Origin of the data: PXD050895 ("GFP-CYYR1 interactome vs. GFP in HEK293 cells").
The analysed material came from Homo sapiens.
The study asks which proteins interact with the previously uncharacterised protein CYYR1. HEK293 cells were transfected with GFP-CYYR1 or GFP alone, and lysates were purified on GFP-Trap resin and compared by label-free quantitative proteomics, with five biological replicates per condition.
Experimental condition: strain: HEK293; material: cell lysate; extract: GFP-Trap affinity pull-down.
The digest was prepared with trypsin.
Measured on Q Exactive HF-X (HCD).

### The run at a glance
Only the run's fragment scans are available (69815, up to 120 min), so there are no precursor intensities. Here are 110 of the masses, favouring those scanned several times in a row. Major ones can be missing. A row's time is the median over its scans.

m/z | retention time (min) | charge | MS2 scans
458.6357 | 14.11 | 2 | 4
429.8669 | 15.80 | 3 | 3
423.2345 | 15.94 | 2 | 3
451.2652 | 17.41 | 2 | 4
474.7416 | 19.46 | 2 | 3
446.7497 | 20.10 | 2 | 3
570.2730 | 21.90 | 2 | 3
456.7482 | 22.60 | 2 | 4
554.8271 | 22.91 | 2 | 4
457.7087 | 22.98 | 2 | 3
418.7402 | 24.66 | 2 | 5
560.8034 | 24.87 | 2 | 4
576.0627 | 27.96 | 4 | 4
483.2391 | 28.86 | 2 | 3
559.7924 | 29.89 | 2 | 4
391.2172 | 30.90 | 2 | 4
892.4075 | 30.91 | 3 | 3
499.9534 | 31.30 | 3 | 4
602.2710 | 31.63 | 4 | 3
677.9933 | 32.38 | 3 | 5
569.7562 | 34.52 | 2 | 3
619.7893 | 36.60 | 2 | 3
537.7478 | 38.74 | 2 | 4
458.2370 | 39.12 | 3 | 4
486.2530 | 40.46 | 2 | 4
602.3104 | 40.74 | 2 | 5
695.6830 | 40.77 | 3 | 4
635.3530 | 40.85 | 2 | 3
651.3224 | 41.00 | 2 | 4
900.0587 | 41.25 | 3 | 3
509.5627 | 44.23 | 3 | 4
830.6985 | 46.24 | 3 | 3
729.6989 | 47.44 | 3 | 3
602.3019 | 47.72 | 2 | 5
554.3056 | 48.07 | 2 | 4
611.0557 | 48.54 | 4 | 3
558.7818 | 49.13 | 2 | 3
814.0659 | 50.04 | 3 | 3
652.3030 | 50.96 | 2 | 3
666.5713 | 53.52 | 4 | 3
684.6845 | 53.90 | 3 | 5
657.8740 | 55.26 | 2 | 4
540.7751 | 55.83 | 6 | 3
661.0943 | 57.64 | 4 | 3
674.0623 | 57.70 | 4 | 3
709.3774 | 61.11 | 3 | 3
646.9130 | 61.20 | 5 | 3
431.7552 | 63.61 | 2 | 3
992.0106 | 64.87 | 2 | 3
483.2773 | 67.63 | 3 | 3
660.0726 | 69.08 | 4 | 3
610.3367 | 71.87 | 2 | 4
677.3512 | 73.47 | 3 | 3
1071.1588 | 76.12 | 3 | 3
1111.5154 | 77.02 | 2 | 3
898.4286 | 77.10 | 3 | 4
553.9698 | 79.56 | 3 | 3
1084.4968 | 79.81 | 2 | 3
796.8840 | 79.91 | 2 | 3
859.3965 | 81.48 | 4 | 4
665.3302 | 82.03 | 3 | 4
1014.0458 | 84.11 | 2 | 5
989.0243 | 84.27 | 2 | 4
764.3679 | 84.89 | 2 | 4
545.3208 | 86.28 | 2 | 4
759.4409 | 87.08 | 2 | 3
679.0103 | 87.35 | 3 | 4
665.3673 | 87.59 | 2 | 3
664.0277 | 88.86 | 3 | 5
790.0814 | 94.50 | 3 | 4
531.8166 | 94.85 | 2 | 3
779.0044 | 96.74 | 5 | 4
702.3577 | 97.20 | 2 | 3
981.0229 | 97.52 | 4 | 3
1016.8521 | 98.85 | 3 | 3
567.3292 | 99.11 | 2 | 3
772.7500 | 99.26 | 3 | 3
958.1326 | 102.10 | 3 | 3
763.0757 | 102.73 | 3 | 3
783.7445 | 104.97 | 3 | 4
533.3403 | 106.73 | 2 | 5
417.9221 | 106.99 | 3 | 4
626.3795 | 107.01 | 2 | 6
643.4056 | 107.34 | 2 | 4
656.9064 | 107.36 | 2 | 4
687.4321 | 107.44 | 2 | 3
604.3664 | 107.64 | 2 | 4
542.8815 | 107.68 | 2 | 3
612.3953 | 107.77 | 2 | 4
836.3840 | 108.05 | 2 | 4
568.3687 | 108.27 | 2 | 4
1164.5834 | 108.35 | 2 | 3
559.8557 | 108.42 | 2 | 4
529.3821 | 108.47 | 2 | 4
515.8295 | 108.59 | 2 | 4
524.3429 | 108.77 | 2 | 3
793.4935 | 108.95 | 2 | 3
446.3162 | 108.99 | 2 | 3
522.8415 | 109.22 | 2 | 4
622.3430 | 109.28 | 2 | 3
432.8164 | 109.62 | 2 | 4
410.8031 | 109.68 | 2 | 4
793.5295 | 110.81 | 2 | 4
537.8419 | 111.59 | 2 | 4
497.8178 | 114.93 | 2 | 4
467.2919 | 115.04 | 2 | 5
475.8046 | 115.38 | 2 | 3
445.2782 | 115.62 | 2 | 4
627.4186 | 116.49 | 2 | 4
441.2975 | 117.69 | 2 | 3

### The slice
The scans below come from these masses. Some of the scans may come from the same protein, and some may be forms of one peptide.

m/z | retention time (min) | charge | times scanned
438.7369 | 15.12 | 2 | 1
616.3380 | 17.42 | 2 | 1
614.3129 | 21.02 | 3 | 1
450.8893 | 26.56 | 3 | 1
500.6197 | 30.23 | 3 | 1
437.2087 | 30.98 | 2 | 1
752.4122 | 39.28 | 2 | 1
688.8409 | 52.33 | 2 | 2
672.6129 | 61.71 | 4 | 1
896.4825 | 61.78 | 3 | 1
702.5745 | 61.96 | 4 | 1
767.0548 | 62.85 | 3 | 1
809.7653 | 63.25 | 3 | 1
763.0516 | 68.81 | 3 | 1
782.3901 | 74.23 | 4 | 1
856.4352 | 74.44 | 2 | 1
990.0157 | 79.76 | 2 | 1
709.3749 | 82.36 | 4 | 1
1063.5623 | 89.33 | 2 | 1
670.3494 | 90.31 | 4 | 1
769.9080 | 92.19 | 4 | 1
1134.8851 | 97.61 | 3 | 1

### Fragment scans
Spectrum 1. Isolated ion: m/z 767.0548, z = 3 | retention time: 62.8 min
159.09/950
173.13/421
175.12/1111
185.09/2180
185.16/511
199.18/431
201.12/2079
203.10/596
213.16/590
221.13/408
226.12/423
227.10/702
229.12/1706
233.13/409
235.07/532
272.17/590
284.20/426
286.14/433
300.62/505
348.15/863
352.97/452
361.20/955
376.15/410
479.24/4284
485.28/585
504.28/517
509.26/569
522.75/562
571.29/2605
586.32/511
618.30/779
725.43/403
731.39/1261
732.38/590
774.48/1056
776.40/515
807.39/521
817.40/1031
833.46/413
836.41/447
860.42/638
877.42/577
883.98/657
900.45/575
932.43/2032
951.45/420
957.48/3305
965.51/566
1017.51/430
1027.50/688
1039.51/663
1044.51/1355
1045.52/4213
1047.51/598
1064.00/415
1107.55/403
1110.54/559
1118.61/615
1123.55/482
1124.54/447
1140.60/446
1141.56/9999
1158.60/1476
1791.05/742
Peptide call: VEGSSKESAGLIPSPELQEWR (0.99)
Source protein: 55 kDa erythrocyte membrane protein (MPP1, Q00013)
Fragment matches: 159.09 [imm(W)]; 175.12 [y1]; 185.09 [int(PS)]; 201.12 [a2]; 227.10 [int(PE)]; 229.12 [b2]; 284.20 [int(GLI)]; 286.14 [b3]; 361.20 [y2]; 479.24 [y7(2+)]; 522.75 [y8(2+)]; 571.29 [y9(2+)]; 618.30 [y4]; 731.39 [y5]; 860.42 [y6]; 932.43 [b10]; 957.48 [y7]; 1027.50 [b11-H2O]; 1044.51 [y8]; 1045.52 [b11]; 1123.55 [y9-H2O]; 1124.54 [y9-NH3]; 1140.60 [b12-H2O]; 1141.56 [y9]; 1158.60 [b12]

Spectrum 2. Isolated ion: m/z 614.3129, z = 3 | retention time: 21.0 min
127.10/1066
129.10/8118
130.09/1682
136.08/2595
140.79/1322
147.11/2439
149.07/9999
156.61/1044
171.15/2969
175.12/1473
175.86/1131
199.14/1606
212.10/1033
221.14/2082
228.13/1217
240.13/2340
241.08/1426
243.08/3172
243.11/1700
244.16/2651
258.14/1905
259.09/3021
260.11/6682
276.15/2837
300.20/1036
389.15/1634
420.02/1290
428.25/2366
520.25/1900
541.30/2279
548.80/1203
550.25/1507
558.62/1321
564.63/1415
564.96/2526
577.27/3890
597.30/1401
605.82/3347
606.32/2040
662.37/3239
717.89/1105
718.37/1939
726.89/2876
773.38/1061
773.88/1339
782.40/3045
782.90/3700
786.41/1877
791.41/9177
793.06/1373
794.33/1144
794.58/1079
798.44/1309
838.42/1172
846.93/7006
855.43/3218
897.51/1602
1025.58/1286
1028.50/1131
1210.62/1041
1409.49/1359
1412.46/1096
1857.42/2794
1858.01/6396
Peptide call: MQEELNAQVEKHKEK (0.99)
Source protein: Selenoprotein S (SELENOS, Q9BQE4)
Fragment matches: 129.10 [y1-H2O]; 130.09 [y1-NH3]; 147.11 [y1]; 228.13 [int(LN)]; 241.08 [int(EE-H2O)]; 243.08 [b2-NH3]; 258.14 [y2-H2O]; 259.09 [int(EE)]; 260.11 [b2]; 276.15 [y2]; 389.15 [b3]; 541.30 [y4]; 605.82 [y10(2+)]; 662.37 [y11(2+)]; 717.89 [y12-H2O(2+)]; 718.37 [y12-NH3(2+)]; 726.89 [y12(2+)]; 782.40 [y13-H2O(2+)]; 782.90 [y13-NH3(2+)]; 791.41 [y13(2+)]; 798.44 [y6]; 846.93 [y14-NH3(2+)]; 855.43 [y14(2+)]; 897.51 [y7]; 1025.58 [y8]

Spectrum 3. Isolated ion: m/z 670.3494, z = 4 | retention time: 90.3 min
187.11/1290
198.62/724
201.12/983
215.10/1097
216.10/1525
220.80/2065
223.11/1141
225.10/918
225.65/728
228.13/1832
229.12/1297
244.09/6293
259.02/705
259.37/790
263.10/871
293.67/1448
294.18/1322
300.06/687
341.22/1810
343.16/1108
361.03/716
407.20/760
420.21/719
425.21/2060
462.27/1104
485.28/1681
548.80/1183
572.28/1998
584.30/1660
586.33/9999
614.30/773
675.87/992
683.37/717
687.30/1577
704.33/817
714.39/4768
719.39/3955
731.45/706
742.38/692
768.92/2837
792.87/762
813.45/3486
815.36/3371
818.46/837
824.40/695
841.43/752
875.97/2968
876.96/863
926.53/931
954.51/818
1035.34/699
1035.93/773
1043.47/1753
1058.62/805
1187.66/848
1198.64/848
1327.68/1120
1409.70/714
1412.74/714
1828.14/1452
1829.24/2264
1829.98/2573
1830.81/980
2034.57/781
Peptide call: HSSIFDQLDVVSYEEVVRLPAFK (0.99)
Source protein: 55 kDa erythrocyte membrane protein (MPP1, Q00013)
Fragment matches: 225.10 [b2]; 294.18 [y2]; 407.20 [b4-H2O]; 425.21 [b4]; 462.27 [y4]; 572.28 [b5]; 675.87 [y11(2+)]; 687.30 [b6]; 719.39 [y12(2+)]; 731.45 [y6]; 768.92 [y13(2+)]; 815.36 [b7]; 818.46 [y14(2+)]; 875.97 [y15(2+)]; 1043.47 [b9]; 1058.62 [y9]; 1187.66 [y10]; 1830.81 [b16-H2O]

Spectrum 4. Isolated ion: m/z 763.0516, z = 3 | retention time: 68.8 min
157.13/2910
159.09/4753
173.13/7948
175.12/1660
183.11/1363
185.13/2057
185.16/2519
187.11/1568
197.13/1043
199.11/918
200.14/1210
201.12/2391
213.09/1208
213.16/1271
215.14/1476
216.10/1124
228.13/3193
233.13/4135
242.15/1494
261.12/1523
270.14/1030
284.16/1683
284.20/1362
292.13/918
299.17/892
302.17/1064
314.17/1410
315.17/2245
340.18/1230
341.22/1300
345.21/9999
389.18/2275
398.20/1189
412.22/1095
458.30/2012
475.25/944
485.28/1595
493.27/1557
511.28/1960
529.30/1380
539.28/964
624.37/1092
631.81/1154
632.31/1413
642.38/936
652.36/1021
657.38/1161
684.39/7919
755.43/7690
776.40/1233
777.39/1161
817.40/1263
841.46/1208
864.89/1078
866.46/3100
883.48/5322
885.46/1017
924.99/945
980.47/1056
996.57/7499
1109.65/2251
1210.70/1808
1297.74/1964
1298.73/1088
Peptide call: no confident match

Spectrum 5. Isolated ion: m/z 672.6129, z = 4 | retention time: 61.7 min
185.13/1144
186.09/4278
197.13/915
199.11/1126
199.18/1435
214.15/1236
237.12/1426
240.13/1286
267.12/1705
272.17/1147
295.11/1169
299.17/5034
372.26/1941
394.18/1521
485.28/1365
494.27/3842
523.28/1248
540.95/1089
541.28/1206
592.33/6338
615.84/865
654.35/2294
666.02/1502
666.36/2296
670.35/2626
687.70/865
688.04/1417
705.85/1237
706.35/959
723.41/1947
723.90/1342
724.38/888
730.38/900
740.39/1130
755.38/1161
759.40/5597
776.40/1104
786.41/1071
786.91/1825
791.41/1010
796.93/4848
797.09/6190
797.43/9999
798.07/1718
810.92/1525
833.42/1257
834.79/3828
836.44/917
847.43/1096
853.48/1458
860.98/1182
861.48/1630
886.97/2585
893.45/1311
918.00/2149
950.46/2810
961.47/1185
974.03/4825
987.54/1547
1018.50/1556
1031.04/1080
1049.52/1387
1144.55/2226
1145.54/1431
Peptide call: NALLSQNPEKFVYPVPYTTRPPR (0.99)
Source protein: 55 kDa erythrocyte membrane protein (MPP1, Q00013)
Fragment matches: 185.13 [int(AL)]; 186.09 [b2]; 197.13 [int(PV)]; 272.17 [y2]; 299.17 [b3]; 494.27 [y8(2+)]; 592.33 [y10(2+)]; 687.70 [y17(3+)]; 688.04 [y17(3+) isotope]; 723.41 [y12(2+)]; 724.38 [b7-NH3]; 730.38 [y18(3+)]; 759.40 [y19(3+)]; 796.93 [y13(2+)]; 797.09 [y20(3+)]; 797.43 [y20(3+) isotope]; 834.79 [y21(3+)]; 860.98 [y14(2+)]; 861.48 [y14(2+) isotope]; 950.46 [b9-NH3]; 974.03 [y16(2+)]; 987.54 [y8]; 1031.04 [y17(2+)]

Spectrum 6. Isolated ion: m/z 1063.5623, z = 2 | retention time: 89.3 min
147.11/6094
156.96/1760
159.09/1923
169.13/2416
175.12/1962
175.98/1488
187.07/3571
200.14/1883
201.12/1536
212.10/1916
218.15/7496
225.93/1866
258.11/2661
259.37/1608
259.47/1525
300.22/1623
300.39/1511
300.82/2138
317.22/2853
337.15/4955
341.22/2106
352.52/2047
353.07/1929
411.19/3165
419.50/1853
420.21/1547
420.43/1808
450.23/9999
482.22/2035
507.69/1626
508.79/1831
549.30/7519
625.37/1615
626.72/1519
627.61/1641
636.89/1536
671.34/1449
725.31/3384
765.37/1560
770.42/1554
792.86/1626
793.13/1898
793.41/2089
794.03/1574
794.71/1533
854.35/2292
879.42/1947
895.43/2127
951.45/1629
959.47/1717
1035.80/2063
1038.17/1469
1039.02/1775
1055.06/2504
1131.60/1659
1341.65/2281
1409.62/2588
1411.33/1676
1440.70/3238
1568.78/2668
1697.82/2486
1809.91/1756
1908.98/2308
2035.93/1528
Peptide call: [Gln->pyro-Glu]-QLGEANEEFALRVQQLVAK (0.99)
Source protein: Lipid droplet-regulating VLDL assembly factor AUP1 (AUP1, Q9Y679)
Fragment matches: 147.11 [y1]; 200.14 [y2-H2O]; 201.12 [y2-NH3]; 218.15 [y2]; 258.11 [int(GEA)]; 317.22 [y3]; 341.22 [int(QLV)]; 411.19 [b4]; 482.22 [b5]; 636.89 [y11(2+)]; 671.34 [b12(2+)]; 725.31 [b7]; 854.35 [b8]; 1055.06 [p-NH3(2+)]; 1341.65 [b12]; 1440.70 [b13]; 1568.78 [b14]; 1809.91 [b16]; 1908.98 [b17]

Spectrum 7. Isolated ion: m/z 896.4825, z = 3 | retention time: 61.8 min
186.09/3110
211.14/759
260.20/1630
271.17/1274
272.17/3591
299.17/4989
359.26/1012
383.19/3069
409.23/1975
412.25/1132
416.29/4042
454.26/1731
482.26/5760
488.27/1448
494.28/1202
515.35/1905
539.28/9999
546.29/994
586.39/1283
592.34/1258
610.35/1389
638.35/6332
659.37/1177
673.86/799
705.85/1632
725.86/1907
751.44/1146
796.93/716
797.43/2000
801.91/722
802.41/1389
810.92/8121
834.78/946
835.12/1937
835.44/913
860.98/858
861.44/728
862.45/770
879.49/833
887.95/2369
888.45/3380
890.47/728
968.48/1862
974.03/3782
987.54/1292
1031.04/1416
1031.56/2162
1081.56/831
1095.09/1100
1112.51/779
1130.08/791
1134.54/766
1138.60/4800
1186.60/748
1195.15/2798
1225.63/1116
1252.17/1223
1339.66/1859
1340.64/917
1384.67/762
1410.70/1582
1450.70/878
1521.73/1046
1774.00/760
The same neutral mass as scan 5, in a different charge state and at about the same time. Shared peaks include that scan's y8, y8(2+), y10(2+), y13(2+), y14(2+), y16(2+), y17(2+) and y21(3+).
Peptide call: NALLSQNPEKFVYPVPYTTRPPR (0.99)
Source protein: 55 kDa erythrocyte membrane protein (MPP1, Q00013)
Fragment matches: 186.09 [b2]; 271.17 [a3]; 272.17 [y2]; 299.17 [b3]; 412.25 [b4]; 482.26 [b5-NH3]; 494.28 [y8(2+)]; 539.28 [b10-H2O(2+)]; 592.34 [y10(2+)]; 673.86 [y11(2+)]; 796.93 [y13(2+)]; 834.78 [y21(3+)]; 835.12 [y21(3+) isotope]; 860.98 [y14(2+)]; 890.47 [y7]; 974.03 [y16(2+)]; 987.54 [y8]; 1031.04 [y17(2+)]; 1095.09 [y18(2+)]; 1130.08 [y19-NH3(2+)]; 1138.60 [y19(2+)]; 1195.15 [y20(2+)]; 1225.63 [b11-NH3]

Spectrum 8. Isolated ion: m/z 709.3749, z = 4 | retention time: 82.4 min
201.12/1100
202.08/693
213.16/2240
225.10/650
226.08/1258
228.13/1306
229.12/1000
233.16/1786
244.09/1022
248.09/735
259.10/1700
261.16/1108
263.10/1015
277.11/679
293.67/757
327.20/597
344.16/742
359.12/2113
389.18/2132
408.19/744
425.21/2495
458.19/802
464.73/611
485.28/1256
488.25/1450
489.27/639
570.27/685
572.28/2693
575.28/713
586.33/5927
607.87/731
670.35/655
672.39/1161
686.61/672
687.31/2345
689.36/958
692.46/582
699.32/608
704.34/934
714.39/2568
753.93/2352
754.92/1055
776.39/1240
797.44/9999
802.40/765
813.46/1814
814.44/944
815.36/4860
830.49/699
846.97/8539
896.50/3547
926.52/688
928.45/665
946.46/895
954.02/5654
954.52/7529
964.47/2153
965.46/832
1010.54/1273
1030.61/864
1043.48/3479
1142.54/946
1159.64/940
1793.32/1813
Relative to scan 3, this peptide measures about 156.10 Da heavier. Shared peaks include scan 3's b2, b4, b5, b6, b7 and b9. Shifted by that mass, divided by the ion's charge: that scan's y11(2+) to 753.93 (y12(2+) here), y12(2+) to 797.44 (y13(2+) here), y13(2+) to 846.97 (y14(2+) here), y14(2+) to 896.50 (y15(2+) here), y15(2+) to 954.02 (y16(2+) here).
Peptide call: HSSIFDQLDVVSYEEVVRLPAFKR (0.99)
Source protein: 55 kDa erythrocyte membrane protein (MPP1, Q00013)
Fragment matches: 201.12 [int(SI)]; 225.10 [b2]; 229.12 [int(LD)]; 233.16 [int(IF-CO)]; 244.09 [int(DQ)]; 261.16 [int(IF)]; 263.10 [int(FD)]; 344.16 [b6(2+)]; 408.19 [b7(2+)]; 425.21 [b4]; 464.73 [b8(2+)]; 572.28 [b5]; 607.87 [y10(2+)]; 672.39 [y11(2+)]; 687.31 [b6]; 753.93 [y12(2+)]; 797.44 [y13(2+)]; 815.36 [b7]; 846.97 [y14(2+)]; 896.50 [y15(2+)]; 928.45 [b8]; 954.02 [y16(2+)]; 954.52 [y16(2+) isotope]; 965.46 [b17-H2O(2+)]; 1043.48 [b9]; 1142.54 [b10]

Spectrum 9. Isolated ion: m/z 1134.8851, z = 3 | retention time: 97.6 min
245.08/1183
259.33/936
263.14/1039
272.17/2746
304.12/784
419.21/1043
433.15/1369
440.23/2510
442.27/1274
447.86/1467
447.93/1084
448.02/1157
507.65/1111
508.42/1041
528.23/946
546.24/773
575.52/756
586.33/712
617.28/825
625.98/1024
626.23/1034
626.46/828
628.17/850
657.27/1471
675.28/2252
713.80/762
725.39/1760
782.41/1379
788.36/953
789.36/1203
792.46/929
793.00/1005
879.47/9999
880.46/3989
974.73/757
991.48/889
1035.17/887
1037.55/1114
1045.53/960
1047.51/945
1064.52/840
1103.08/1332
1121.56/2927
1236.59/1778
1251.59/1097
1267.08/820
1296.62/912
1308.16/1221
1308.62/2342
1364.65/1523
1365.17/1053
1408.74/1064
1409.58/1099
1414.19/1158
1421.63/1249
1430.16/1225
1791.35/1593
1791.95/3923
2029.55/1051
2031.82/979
Peptide call: STDELEIIDEYIKENGFGLDGGQPGPGEGLPR (0.90)
Source protein: Transcription factor RelB (RELB, Q01201)
Fragment matches: 245.08 [int(DE)]; 272.17 [y2]; 304.12 [b3]; 433.15 [b4]; 440.23 [y9(2+)]; 442.27 [y4]; 528.23 [b5-H2O]; 546.24 [b5]; 657.27 [b6-H2O]; 675.28 [b6]; 725.39 [y7]; 782.41 [y8]; 788.36 [b7]; 879.47 [y9]; 991.48 [y20(2+)]; 1047.51 [y11-NH3]; 1121.56 [y12]; 1236.59 [y13]; 1251.59 [y24(2+)]

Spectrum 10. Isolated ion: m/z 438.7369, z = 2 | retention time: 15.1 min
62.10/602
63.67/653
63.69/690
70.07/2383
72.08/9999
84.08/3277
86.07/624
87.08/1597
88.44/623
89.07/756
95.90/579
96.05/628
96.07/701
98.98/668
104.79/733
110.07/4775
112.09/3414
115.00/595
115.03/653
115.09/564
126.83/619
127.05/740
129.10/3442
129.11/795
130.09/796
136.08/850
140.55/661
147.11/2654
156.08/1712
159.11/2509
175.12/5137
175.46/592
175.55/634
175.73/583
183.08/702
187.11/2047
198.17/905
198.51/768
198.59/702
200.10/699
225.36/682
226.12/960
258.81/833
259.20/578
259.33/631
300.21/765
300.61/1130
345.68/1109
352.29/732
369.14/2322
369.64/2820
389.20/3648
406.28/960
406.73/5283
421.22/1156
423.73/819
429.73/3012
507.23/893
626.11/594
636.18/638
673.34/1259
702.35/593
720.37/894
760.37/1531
Peptide call: no confident match

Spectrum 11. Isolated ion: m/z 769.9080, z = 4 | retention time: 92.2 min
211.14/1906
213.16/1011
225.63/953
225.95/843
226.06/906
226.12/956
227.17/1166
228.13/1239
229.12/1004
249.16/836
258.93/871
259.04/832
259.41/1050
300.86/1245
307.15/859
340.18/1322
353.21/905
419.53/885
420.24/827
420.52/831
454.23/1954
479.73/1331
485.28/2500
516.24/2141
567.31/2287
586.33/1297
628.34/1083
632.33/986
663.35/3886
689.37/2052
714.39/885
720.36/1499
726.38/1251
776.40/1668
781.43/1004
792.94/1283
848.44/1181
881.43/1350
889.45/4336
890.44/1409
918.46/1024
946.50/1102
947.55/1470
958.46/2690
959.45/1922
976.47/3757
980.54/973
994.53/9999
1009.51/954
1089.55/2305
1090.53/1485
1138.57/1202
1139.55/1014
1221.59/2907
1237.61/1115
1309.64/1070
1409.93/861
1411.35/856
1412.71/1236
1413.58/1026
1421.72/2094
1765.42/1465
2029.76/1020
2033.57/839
Peptide call: SKGDQPLYSIPIENILAVEKLEEESFK (0.90)
Source protein: Ras GTPase-activating protein 3 (RASA3, Q14644)
Fragment matches: 307.15 [b6(2+)]; 340.18 [int(PIE)]; 454.23 [int(DQPL)]; 479.73 [b9-H2O(2+)]; 516.24 [b5]; 567.31 [int(PIENI)]; 663.35 [y17(3+)]; 726.38 [b7]; 881.43 [y7]; 889.45 [b8]; 958.46 [b9-H2O]; 959.45 [b9-NH3]; 976.47 [b9]; 994.53 [y17(2+)]; 1009.51 [y8]; 1089.55 [b10]; 1138.57 [y9]; 1237.61 [y10]

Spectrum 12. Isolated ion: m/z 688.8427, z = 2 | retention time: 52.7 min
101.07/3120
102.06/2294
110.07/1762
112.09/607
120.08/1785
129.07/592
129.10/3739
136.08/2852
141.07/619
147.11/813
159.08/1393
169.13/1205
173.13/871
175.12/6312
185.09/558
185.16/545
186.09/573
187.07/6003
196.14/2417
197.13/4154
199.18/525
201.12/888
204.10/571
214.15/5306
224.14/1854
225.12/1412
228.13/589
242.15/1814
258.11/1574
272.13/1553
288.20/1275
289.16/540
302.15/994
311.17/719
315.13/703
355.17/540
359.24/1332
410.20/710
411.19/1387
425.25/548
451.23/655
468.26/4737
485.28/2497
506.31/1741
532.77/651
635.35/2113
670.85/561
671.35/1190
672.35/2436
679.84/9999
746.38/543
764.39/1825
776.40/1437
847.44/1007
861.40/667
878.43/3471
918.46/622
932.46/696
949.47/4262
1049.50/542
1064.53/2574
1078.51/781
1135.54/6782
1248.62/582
Peptide call: QLGEANEEFALR (0.99)
Source protein: Lipid droplet-regulating VLDL assembly factor AUP1 (AUP1, Q9Y679)
Fragment matches: 101.07 [a1]; 102.06 [imm(E)]; 112.09 [imm(R-NH3)]; 120.08 [imm(F)]; 159.08 [int(GE-CO)]; 175.12 [y1]; 186.09 [int(AN)]; 187.07 [int(GE)]; 214.15 [a2]; 224.14 [b2-H2O]; 225.12 [b2-NH3]; 242.15 [b2]; 258.11 [int(GEA)]; 288.20 [y2]; 315.13 [int(EAN)]; 359.24 [y3]; 410.20 [b4-H2O]; 411.19 [b4-NH3]; 506.31 [y4]; 635.35 [y5]; 679.84 [p-H2O(2+)]; 746.38 [y6-H2O]; 764.39 [y6]; 861.40 [y7-NH3]; 878.43 [y7]; 949.47 [y8]; 1078.51 [y9]; 1135.54 [y10]; 1248.62 [y11]

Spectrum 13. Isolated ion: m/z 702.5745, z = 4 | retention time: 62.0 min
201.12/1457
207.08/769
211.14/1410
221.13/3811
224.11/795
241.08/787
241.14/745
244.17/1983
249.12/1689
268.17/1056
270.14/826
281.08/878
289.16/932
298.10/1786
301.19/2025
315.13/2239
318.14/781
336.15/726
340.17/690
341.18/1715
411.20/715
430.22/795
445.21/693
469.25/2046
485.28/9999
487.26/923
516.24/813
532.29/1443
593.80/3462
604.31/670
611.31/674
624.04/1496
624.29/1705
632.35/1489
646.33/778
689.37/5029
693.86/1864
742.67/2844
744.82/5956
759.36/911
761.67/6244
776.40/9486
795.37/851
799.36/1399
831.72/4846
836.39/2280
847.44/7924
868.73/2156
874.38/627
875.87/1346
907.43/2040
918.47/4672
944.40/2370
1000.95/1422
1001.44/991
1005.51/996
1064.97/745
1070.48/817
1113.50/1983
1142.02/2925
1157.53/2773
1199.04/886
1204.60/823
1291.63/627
Peptide call: GQEPLGPGALHFDLRDDDDAEEEGPK (0.99)
Source protein: Ribosome quality control complex subunit TCF25 (TCF25, Q9BQ70)
Fragment matches: 244.17 [y2]; 268.17 [int(PLG)]; 298.10 [b3-NH3]; 301.19 [y3]; 315.13 [b3]; 336.15 [y6-NH3(2+)]; 430.22 [y4]; 532.29 [int(FDLR)]; 593.80 [b12-H2O(2+)]; 624.04 [y23(4+)]; 624.29 [y23(4+) isotope]; 742.67 [y20(3+)]; 744.82 [y13(2+)]; 759.36 [y7]; 761.67 [y21(3+)]; 799.36 [y22(3+)]; 831.72 [y23(3+)]; 874.38 [y8]; 875.87 [y15(2+)]; 944.40 [y16(2+)]; 1000.95 [y17(2+)]; 1064.97 [y19(2+)]; 1113.50 [y20(2+)]; 1142.02 [y21(2+)]; 1204.60 [b12]

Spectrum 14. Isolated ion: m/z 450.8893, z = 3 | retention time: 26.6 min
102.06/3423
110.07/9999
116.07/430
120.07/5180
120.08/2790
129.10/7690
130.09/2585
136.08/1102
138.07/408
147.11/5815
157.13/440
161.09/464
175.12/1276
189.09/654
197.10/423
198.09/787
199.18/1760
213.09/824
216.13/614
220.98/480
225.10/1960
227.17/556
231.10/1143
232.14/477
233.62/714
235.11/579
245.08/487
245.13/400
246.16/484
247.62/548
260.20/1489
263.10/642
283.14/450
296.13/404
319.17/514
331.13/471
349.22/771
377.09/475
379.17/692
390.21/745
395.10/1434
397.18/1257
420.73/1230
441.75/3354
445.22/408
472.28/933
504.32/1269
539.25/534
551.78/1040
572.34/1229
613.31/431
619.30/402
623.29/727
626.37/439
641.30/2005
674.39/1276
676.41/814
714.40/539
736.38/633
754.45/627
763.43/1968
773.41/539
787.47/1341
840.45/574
Peptide call: SKKPAGGVDFDET (0.90)
Source protein: Protein PAXX (PAXX, Q9BUH6)
Fragment matches: 102.06 [y1-H2O]; 120.07 [y1]; 120.08 [imm(F)]; 216.13 [b2]; 231.10 [y2-H2O]; 420.73 [b9(2+)]; 551.78 [b11(2+)]; 840.45 [b9]
Further peaks fit a co-eluting peptide: SAHATAPVNIAGSR (3+, m/z 451.24): 175.12 [y1]; 296.13 [b3]; 319.17 [y3]; 390.21 [y4]; 539.25 [b6]

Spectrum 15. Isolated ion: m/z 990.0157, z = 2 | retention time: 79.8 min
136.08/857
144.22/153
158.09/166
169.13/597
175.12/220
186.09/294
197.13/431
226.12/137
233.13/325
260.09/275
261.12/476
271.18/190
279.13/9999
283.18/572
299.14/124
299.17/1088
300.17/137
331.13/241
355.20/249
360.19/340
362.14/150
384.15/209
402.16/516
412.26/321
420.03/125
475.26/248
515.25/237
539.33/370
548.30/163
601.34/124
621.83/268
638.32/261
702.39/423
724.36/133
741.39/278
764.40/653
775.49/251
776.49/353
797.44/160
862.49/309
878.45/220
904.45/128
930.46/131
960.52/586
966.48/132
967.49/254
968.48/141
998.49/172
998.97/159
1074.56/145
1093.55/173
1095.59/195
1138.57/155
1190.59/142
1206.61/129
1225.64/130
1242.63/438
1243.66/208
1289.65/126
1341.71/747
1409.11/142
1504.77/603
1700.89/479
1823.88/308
Compared with scan 5, this peptide measures about 708.41 Da lighter. Recurring here: that scan's b2 and b3. Shifted by that mass: that scan's y8 to 279.13 (y2 here).
Peptide call: NALLSQNPEKFVYPVPY (0.99)
Source protein: 55 kDa erythrocyte membrane protein (MPP1, Q00013)
Fragment matches: 136.08 [imm(Y)]; 158.09 [a2]; 169.13 [int(PV-CO)]; 186.09 [b2]; 197.13 [int(PV)]; 261.12 [y2-H2O]; 271.18 [a3]; 279.13 [y2]; 299.17 [b3]; 355.20 [int(PEK)]; 360.19 [y3-H2O]; 412.26 [b4]; 475.26 [y4]; 548.30 [b10(2+)]; 601.34 [int(PEKFV)]; 621.83 [b11(2+)]; 638.32 [y5]; 724.36 [b7-NH3]; 741.39 [b7]; 764.40 [int(PEKFVY)]; 967.49 [b9]; 1095.59 [b10]; 1225.64 [b11-NH3]; 1242.63 [b11]; 1341.71 [b12]; 1504.77 [b13]; 1700.89 [b15]

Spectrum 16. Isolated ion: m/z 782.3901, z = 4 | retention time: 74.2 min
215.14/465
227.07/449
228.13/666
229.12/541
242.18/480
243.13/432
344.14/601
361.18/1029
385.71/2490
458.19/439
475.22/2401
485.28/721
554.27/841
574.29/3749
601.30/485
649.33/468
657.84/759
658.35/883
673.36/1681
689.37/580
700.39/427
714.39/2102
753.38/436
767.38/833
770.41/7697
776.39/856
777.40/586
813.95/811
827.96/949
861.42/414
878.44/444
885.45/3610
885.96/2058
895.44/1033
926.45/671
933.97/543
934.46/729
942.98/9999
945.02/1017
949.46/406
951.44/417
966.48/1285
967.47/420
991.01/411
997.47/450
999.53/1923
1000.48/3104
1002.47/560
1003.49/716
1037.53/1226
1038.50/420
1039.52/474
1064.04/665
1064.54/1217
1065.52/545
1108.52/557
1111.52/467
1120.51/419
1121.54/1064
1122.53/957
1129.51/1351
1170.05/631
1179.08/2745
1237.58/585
Peptide call: EGVRVNNRFELINIDDLEDDPVVNGER (0.99)
Source protein: Ribosome quality control complex subunit TCF25 (TCF25, Q9BQ70)
Fragment matches: 215.14 [int(EL-CO)]; 228.13 [int(IN)]; 229.12 [int(ID)]; 243.13 [int(EL)]; 344.14 [int(IDD)]; 361.18 [y3]; 385.71 [y7(2+)]; 458.19 [y4-NH3]; 475.22 [y4]; 574.29 [y5]; 601.30 [b10(2+)]; 649.33 [b11-NH3(2+)]; 657.84 [b11(2+)]; 658.35 [b11(2+) isotope]; 673.36 [y6]; 714.39 [b12(2+)]; 753.38 [y7-NH3]; 770.41 [y7]; 827.96 [b14(2+)]; 885.45 [y8]; 933.97 [b16-H2O(2+)]; 934.46 [b16-NH3(2+)]; 942.98 [b16(2+)]; 991.01 [b17-NH3(2+)]; 999.53 [b17(2+)]; 1000.48 [y9]; 1064.04 [b18(2+)]; 1064.54 [b18(2+) isotope]; 1111.52 [y10-H2O]; 1121.54 [b19(2+)]; 1129.51 [y10]; 1170.05 [b20-H2O(2+)]; 1179.08 [b20(2+)]

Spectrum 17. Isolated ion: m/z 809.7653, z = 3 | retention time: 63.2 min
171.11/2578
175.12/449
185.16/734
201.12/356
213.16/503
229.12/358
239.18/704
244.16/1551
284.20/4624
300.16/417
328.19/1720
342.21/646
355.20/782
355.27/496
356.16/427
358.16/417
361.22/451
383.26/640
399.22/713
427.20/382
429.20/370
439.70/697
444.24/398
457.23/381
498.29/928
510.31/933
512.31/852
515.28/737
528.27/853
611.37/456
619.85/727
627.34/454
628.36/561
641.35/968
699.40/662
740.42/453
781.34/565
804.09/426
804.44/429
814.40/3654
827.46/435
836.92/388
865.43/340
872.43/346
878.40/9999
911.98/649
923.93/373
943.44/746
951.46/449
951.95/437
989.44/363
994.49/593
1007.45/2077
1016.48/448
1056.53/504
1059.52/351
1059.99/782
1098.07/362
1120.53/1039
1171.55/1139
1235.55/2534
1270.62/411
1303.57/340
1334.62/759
Peptide call: [Acetyl]-ALLRRPTVSSDLENIDTGVNSK (0.60)
Source protein: G2/mitotic-specific cyclin-B2 (CCNB2, O95067), if the peptide is right
Fragment matches: 510.31 [b9-NH3(2+)]; 619.85 [b11(2+)]; 804.09 [p-NH3(3+)]; 911.98 [b16(2+)]
Further peaks fit a co-eluting peptide: AVLVDLEPGTM[Oxidation]DSVR (2+, m/z 809.41): 171.11 [b2]; 175.12 [y1]; 284.20 [b3]; 361.22 [y3]; 383.26 [b4]; 498.29 [b5]; 611.37 [b6]; 740.42 [b7]; 878.40 [y8]; 1007.45 [y9]; 1120.53 [y10]; 1235.55 [y11]; 1334.62 [y12]

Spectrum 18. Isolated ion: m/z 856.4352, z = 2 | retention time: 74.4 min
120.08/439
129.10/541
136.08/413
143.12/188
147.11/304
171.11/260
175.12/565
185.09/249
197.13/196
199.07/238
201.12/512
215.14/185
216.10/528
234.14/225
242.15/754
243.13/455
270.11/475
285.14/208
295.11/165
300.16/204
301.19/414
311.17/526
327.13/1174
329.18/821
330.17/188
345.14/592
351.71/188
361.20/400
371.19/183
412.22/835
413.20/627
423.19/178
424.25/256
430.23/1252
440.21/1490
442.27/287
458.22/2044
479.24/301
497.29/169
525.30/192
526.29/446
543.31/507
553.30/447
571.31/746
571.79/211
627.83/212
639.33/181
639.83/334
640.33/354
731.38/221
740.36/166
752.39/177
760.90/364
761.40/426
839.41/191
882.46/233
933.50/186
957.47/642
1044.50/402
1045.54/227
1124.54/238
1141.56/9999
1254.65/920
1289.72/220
Compared with scan 1, this peptide measures about 587.29 Da lighter. The peaks in common include scan 1's y1, y2, y5, y7, y7(2+) and y9. Shifted by that mass: that scan's b10 to 345.14 (b4 here), b11 to 458.22 (b5 here), b12 to 571.31 (b6 here).
Peptide call: ESAGLIPSPELQEWR (0.99)
Source protein: 55 kDa erythrocyte membrane protein (MPP1, Q00013)
Fragment matches: 143.12 [int(GL-CO)]; 171.11 [int(GL)]; 175.12 [y1]; 185.09 [int(PS)]; 199.07 [b2-H2O]; 215.14 [int(EL-CO)]; 216.10 [int(SAG)]; 242.15 [int(LQ)]; 243.13 [int(EL)]; 270.11 [b3-H2O]; 327.13 [b4-H2O]; 329.18 [int(SAGL)]; 345.14 [b4]; 361.20 [y2]; 371.19 [int(ELQ)]; 430.23 [a5]; 440.21 [b5-H2O]; 458.22 [b5]; 479.24 [y7(2+)]; 543.31 [a6]; 553.30 [b6-H2O]; 571.31 [b6]; 627.83 [y10(2+)]; 731.38 [y5]; 957.47 [y7]; 1124.54 [y9-NH3]; 1141.56 [y9]; 1254.65 [y10]

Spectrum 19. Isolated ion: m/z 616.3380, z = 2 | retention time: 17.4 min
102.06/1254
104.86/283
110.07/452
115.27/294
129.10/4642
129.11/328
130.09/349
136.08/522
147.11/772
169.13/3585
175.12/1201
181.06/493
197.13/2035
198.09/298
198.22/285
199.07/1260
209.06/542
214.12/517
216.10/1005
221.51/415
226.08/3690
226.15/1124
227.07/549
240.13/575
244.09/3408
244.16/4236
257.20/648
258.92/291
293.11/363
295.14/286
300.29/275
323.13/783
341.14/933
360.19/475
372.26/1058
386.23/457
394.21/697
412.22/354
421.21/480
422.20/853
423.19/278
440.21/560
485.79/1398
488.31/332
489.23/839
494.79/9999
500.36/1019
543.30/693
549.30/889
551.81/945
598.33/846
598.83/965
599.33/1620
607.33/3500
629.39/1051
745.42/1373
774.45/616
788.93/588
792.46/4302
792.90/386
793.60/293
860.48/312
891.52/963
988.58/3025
Peptide call: ENPVYEKKPK (0.99)
Source protein: Large ribosomal subunit protein uL18 (RPL5, P46777)
Fragment matches: 102.06 [a1]; 129.10 [y1-H2O]; 130.09 [y1-NH3]; 136.08 [imm(Y)]; 147.11 [y1]; 169.13 [int(PV-CO)]; 197.13 [int(PV)]; 216.10 [a2]; 226.08 [b2-H2O]; 226.15 [y2-H2O]; 227.07 [b2-NH3]; 244.09 [b2]; 244.16 [y2]; 257.20 [int(KK)]; 293.11 [int(YE)]; 323.13 [b3-H2O]; 341.14 [b3]; 360.19 [int(PVY)]; 372.26 [y3]; 412.22 [a4]; 421.21 [int(YEK)]; 422.20 [b4-H2O]; 423.19 [b4-NH3]; 440.21 [b4]; 485.79 [y8-H2O(2+)]; 489.23 [int(PVYE)]; 494.79 [y8(2+)]; 500.36 [y4]; 543.30 [y9-NH3(2+)]; 549.30 [int(YEKK)]; 551.81 [y9(2+)]; 607.33 [p-H2O(2+)]; 629.39 [y5]; 745.42 [int(PVYEKK)]; 774.45 [y6-H2O]; 792.46 [y6]; 891.52 [y7]; 988.58 [y8]

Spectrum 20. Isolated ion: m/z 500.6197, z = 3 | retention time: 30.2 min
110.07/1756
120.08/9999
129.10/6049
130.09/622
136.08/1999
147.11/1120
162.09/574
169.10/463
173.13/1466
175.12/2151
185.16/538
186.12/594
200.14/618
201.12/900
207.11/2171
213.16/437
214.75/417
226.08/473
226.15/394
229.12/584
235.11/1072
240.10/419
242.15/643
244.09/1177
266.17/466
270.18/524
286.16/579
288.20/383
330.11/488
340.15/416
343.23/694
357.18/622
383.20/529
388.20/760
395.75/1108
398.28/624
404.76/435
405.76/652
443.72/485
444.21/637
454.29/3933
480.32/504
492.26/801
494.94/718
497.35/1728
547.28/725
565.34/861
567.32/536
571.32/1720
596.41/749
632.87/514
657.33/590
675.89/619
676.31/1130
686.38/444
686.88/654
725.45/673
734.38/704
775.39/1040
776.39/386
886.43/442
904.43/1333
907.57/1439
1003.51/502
Peptide call: KGVIVVEVEDREK (0.99)
Source protein: Translational activator of cytochrome c oxidase 1 (TACO1, Q9BSH4)
Fragment matches: 129.10 [y1-H2O]; 130.09 [y1-NH3]; 147.11 [y1]; 169.10 [b2-NH3]; 186.12 [b2]; 270.18 [int(GVI)]; 388.20 [y6(2+)]; 398.28 [b4]; 443.72 [y7-H2O(2+)]; 444.21 [y7-NH3(2+)]; 480.32 [b5-NH3]; 494.94 [p-NH3(3+)]; 497.35 [b5]; 547.28 [y4]; 596.41 [b6]; 686.38 [y12(2+)]; 686.88 [y12(2+) isotope]; 725.45 [b7]; 775.39 [y6]; 886.43 [y7-H2O]; 904.43 [y7]; 1003.51 [y8]

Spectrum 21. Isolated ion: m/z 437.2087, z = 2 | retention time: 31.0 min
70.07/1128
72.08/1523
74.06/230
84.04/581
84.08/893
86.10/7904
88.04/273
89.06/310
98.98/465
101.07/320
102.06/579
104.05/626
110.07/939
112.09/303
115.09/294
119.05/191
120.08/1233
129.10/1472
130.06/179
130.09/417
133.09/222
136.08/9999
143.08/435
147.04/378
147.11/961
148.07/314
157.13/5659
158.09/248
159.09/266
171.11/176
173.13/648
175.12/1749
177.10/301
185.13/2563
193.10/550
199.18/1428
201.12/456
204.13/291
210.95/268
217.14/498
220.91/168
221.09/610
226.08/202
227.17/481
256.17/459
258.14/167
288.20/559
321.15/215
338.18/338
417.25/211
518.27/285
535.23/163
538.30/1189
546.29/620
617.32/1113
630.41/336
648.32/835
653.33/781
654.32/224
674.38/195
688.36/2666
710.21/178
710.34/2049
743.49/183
Peptide call: YGDSLYR (0.99)
Source protein: GTP-binding protein 4 (GTPBP4, Q9BZE4)
Fragment matches: 86.10 [imm(L/I)]; 88.04 [imm(D)]; 112.09 [imm(R-NH3)]; 136.08 [imm(Y)]; 158.09 [y1-NH3]; 173.13 [int(SL-CO)]; 175.12 [y1]; 193.10 [a2]; 201.12 [int(SL)]; 221.09 [b2]; 321.15 [y2-NH3]; 338.18 [y2]; 538.30 [y4]; 653.33 [y5]; 710.34 [y6]
Further peaks fit a co-eluting peptide: ALAAEEIR (2+, m/z 436.74): 185.13 [b2]; 256.17 [b3]; 288.20 [y2]; 417.25 [y3]; 546.29 [y4]; 617.32 [y5]; 688.36 [y6]

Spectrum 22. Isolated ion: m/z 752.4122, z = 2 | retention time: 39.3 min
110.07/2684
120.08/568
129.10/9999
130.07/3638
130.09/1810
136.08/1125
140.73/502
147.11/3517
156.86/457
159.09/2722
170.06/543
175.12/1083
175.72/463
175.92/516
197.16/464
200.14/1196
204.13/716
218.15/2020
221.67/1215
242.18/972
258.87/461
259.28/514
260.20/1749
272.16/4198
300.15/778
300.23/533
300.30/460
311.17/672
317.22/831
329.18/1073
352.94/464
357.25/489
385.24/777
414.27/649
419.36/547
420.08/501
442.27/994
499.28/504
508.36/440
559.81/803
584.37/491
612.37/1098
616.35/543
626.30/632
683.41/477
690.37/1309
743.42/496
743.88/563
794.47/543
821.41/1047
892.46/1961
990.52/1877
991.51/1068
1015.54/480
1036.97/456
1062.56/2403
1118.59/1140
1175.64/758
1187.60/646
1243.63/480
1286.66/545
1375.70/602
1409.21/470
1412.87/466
Peptide call: KAEIGIAMGSGTAVAK (0.99)
Source protein: Sarcoplasmic/endoplasmic reticulum calcium ATPase 2 (ATP2A2, P16615) (or a close relative)
Fragment matches: 129.10 [y1-H2O]; 130.09 [y1-NH3]; 147.11 [y1]; 200.14 [b2]; 218.15 [y2]; 272.16 [int(TAV)]; 311.17 [b3-H2O]; 317.22 [y3]; 329.18 [b3]; 414.27 [a4]; 442.27 [b4]; 499.28 [b5]; 584.37 [a6]; 612.37 [b6]; 683.41 [b7]; 690.37 [y8]; 743.42 [p-H2O(2+)]; 743.88 [p-NH3(2+)]; 821.41 [y9]; 892.46 [y10]; 1015.54 [b11]; 1062.56 [y12]; 1175.64 [y13]; 1187.60 [b13]; 1286.66 [b14]; 1375.70 [y15]

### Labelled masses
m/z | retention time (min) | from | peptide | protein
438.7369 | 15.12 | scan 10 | unknown | -
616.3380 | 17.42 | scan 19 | ENPVYEKKPK | RPL5
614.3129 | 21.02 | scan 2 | MQEELNAQVEKHKEK | SELENOS
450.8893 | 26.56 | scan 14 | SKKPAGGVDFDET | PAXX
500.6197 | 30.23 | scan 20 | KGVIVVEVEDREK | TACO1
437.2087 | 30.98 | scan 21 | YGDSLYR | GTPBP4
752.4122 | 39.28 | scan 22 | KAEIGIAMGSGTAVAK | ATP2A2 (or a close relative)
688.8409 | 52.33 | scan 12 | QLGEANEEFALR | AUP1
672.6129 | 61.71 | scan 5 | NALLSQNPEKFVYPVPYTTRPPR | MPP1
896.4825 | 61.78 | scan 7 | NALLSQNPEKFVYPVPYTTRPPR | MPP1
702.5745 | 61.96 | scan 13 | GQEPLGPGALHFDLRDDDDAEEEGPK | TCF25
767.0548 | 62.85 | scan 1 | VEGSSKESAGLIPSPELQEWR | MPP1
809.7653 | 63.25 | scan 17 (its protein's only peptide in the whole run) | [Acetyl]-ALLRRPTVSSDLENIDTGVNSK (uncertain) | CCNB2, if the peptide is right (rests on one peptide)
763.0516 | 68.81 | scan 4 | unknown | -
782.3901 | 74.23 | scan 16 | EGVRVNNRFELINIDDLEDDPVVNGER | TCF25
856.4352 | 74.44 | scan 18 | ESAGLIPSPELQEWR | MPP1
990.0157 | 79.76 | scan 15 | NALLSQNPEKFVYPVPY | MPP1
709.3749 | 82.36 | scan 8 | HSSIFDQLDVVSYEEVVRLPAFKR | MPP1
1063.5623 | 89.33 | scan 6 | [Gln->pyro-Glu]-QLGEANEEFALRVQQLVAK | AUP1
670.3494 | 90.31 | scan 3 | HSSIFDQLDVVSYEEVVRLPAFK | MPP1
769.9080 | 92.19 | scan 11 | SKGDQPLYSIPIENILAVEKLEEESFK | RASA3
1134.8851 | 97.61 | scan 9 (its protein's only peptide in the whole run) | STDELEIIDEYIKENGFGLDGGQPGPGEGLPR | RELB (rests on one peptide)

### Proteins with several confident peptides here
- Scans 1, 3, 5, 7, 8, 15 and 18: 6 peptides of 55 kDa erythrocyte membrane protein (MPP1, Q00013). These scans cover residues 207-227, 259-282 and 300-322 of its 466 residues.
- Scans 6 and 12: 2 peptides of Lipid droplet-regulating VLDL assembly factor AUP1 (AUP1, Q9Y679). These scans cover residues 232-250 of its 410 residues.
- Scans 13 and 16: 2 peptides of Ribosome quality control complex subunit TCF25 (TCF25, Q9BQ70). These scans cover residues 15-40 and 54-80 of its 676 residues.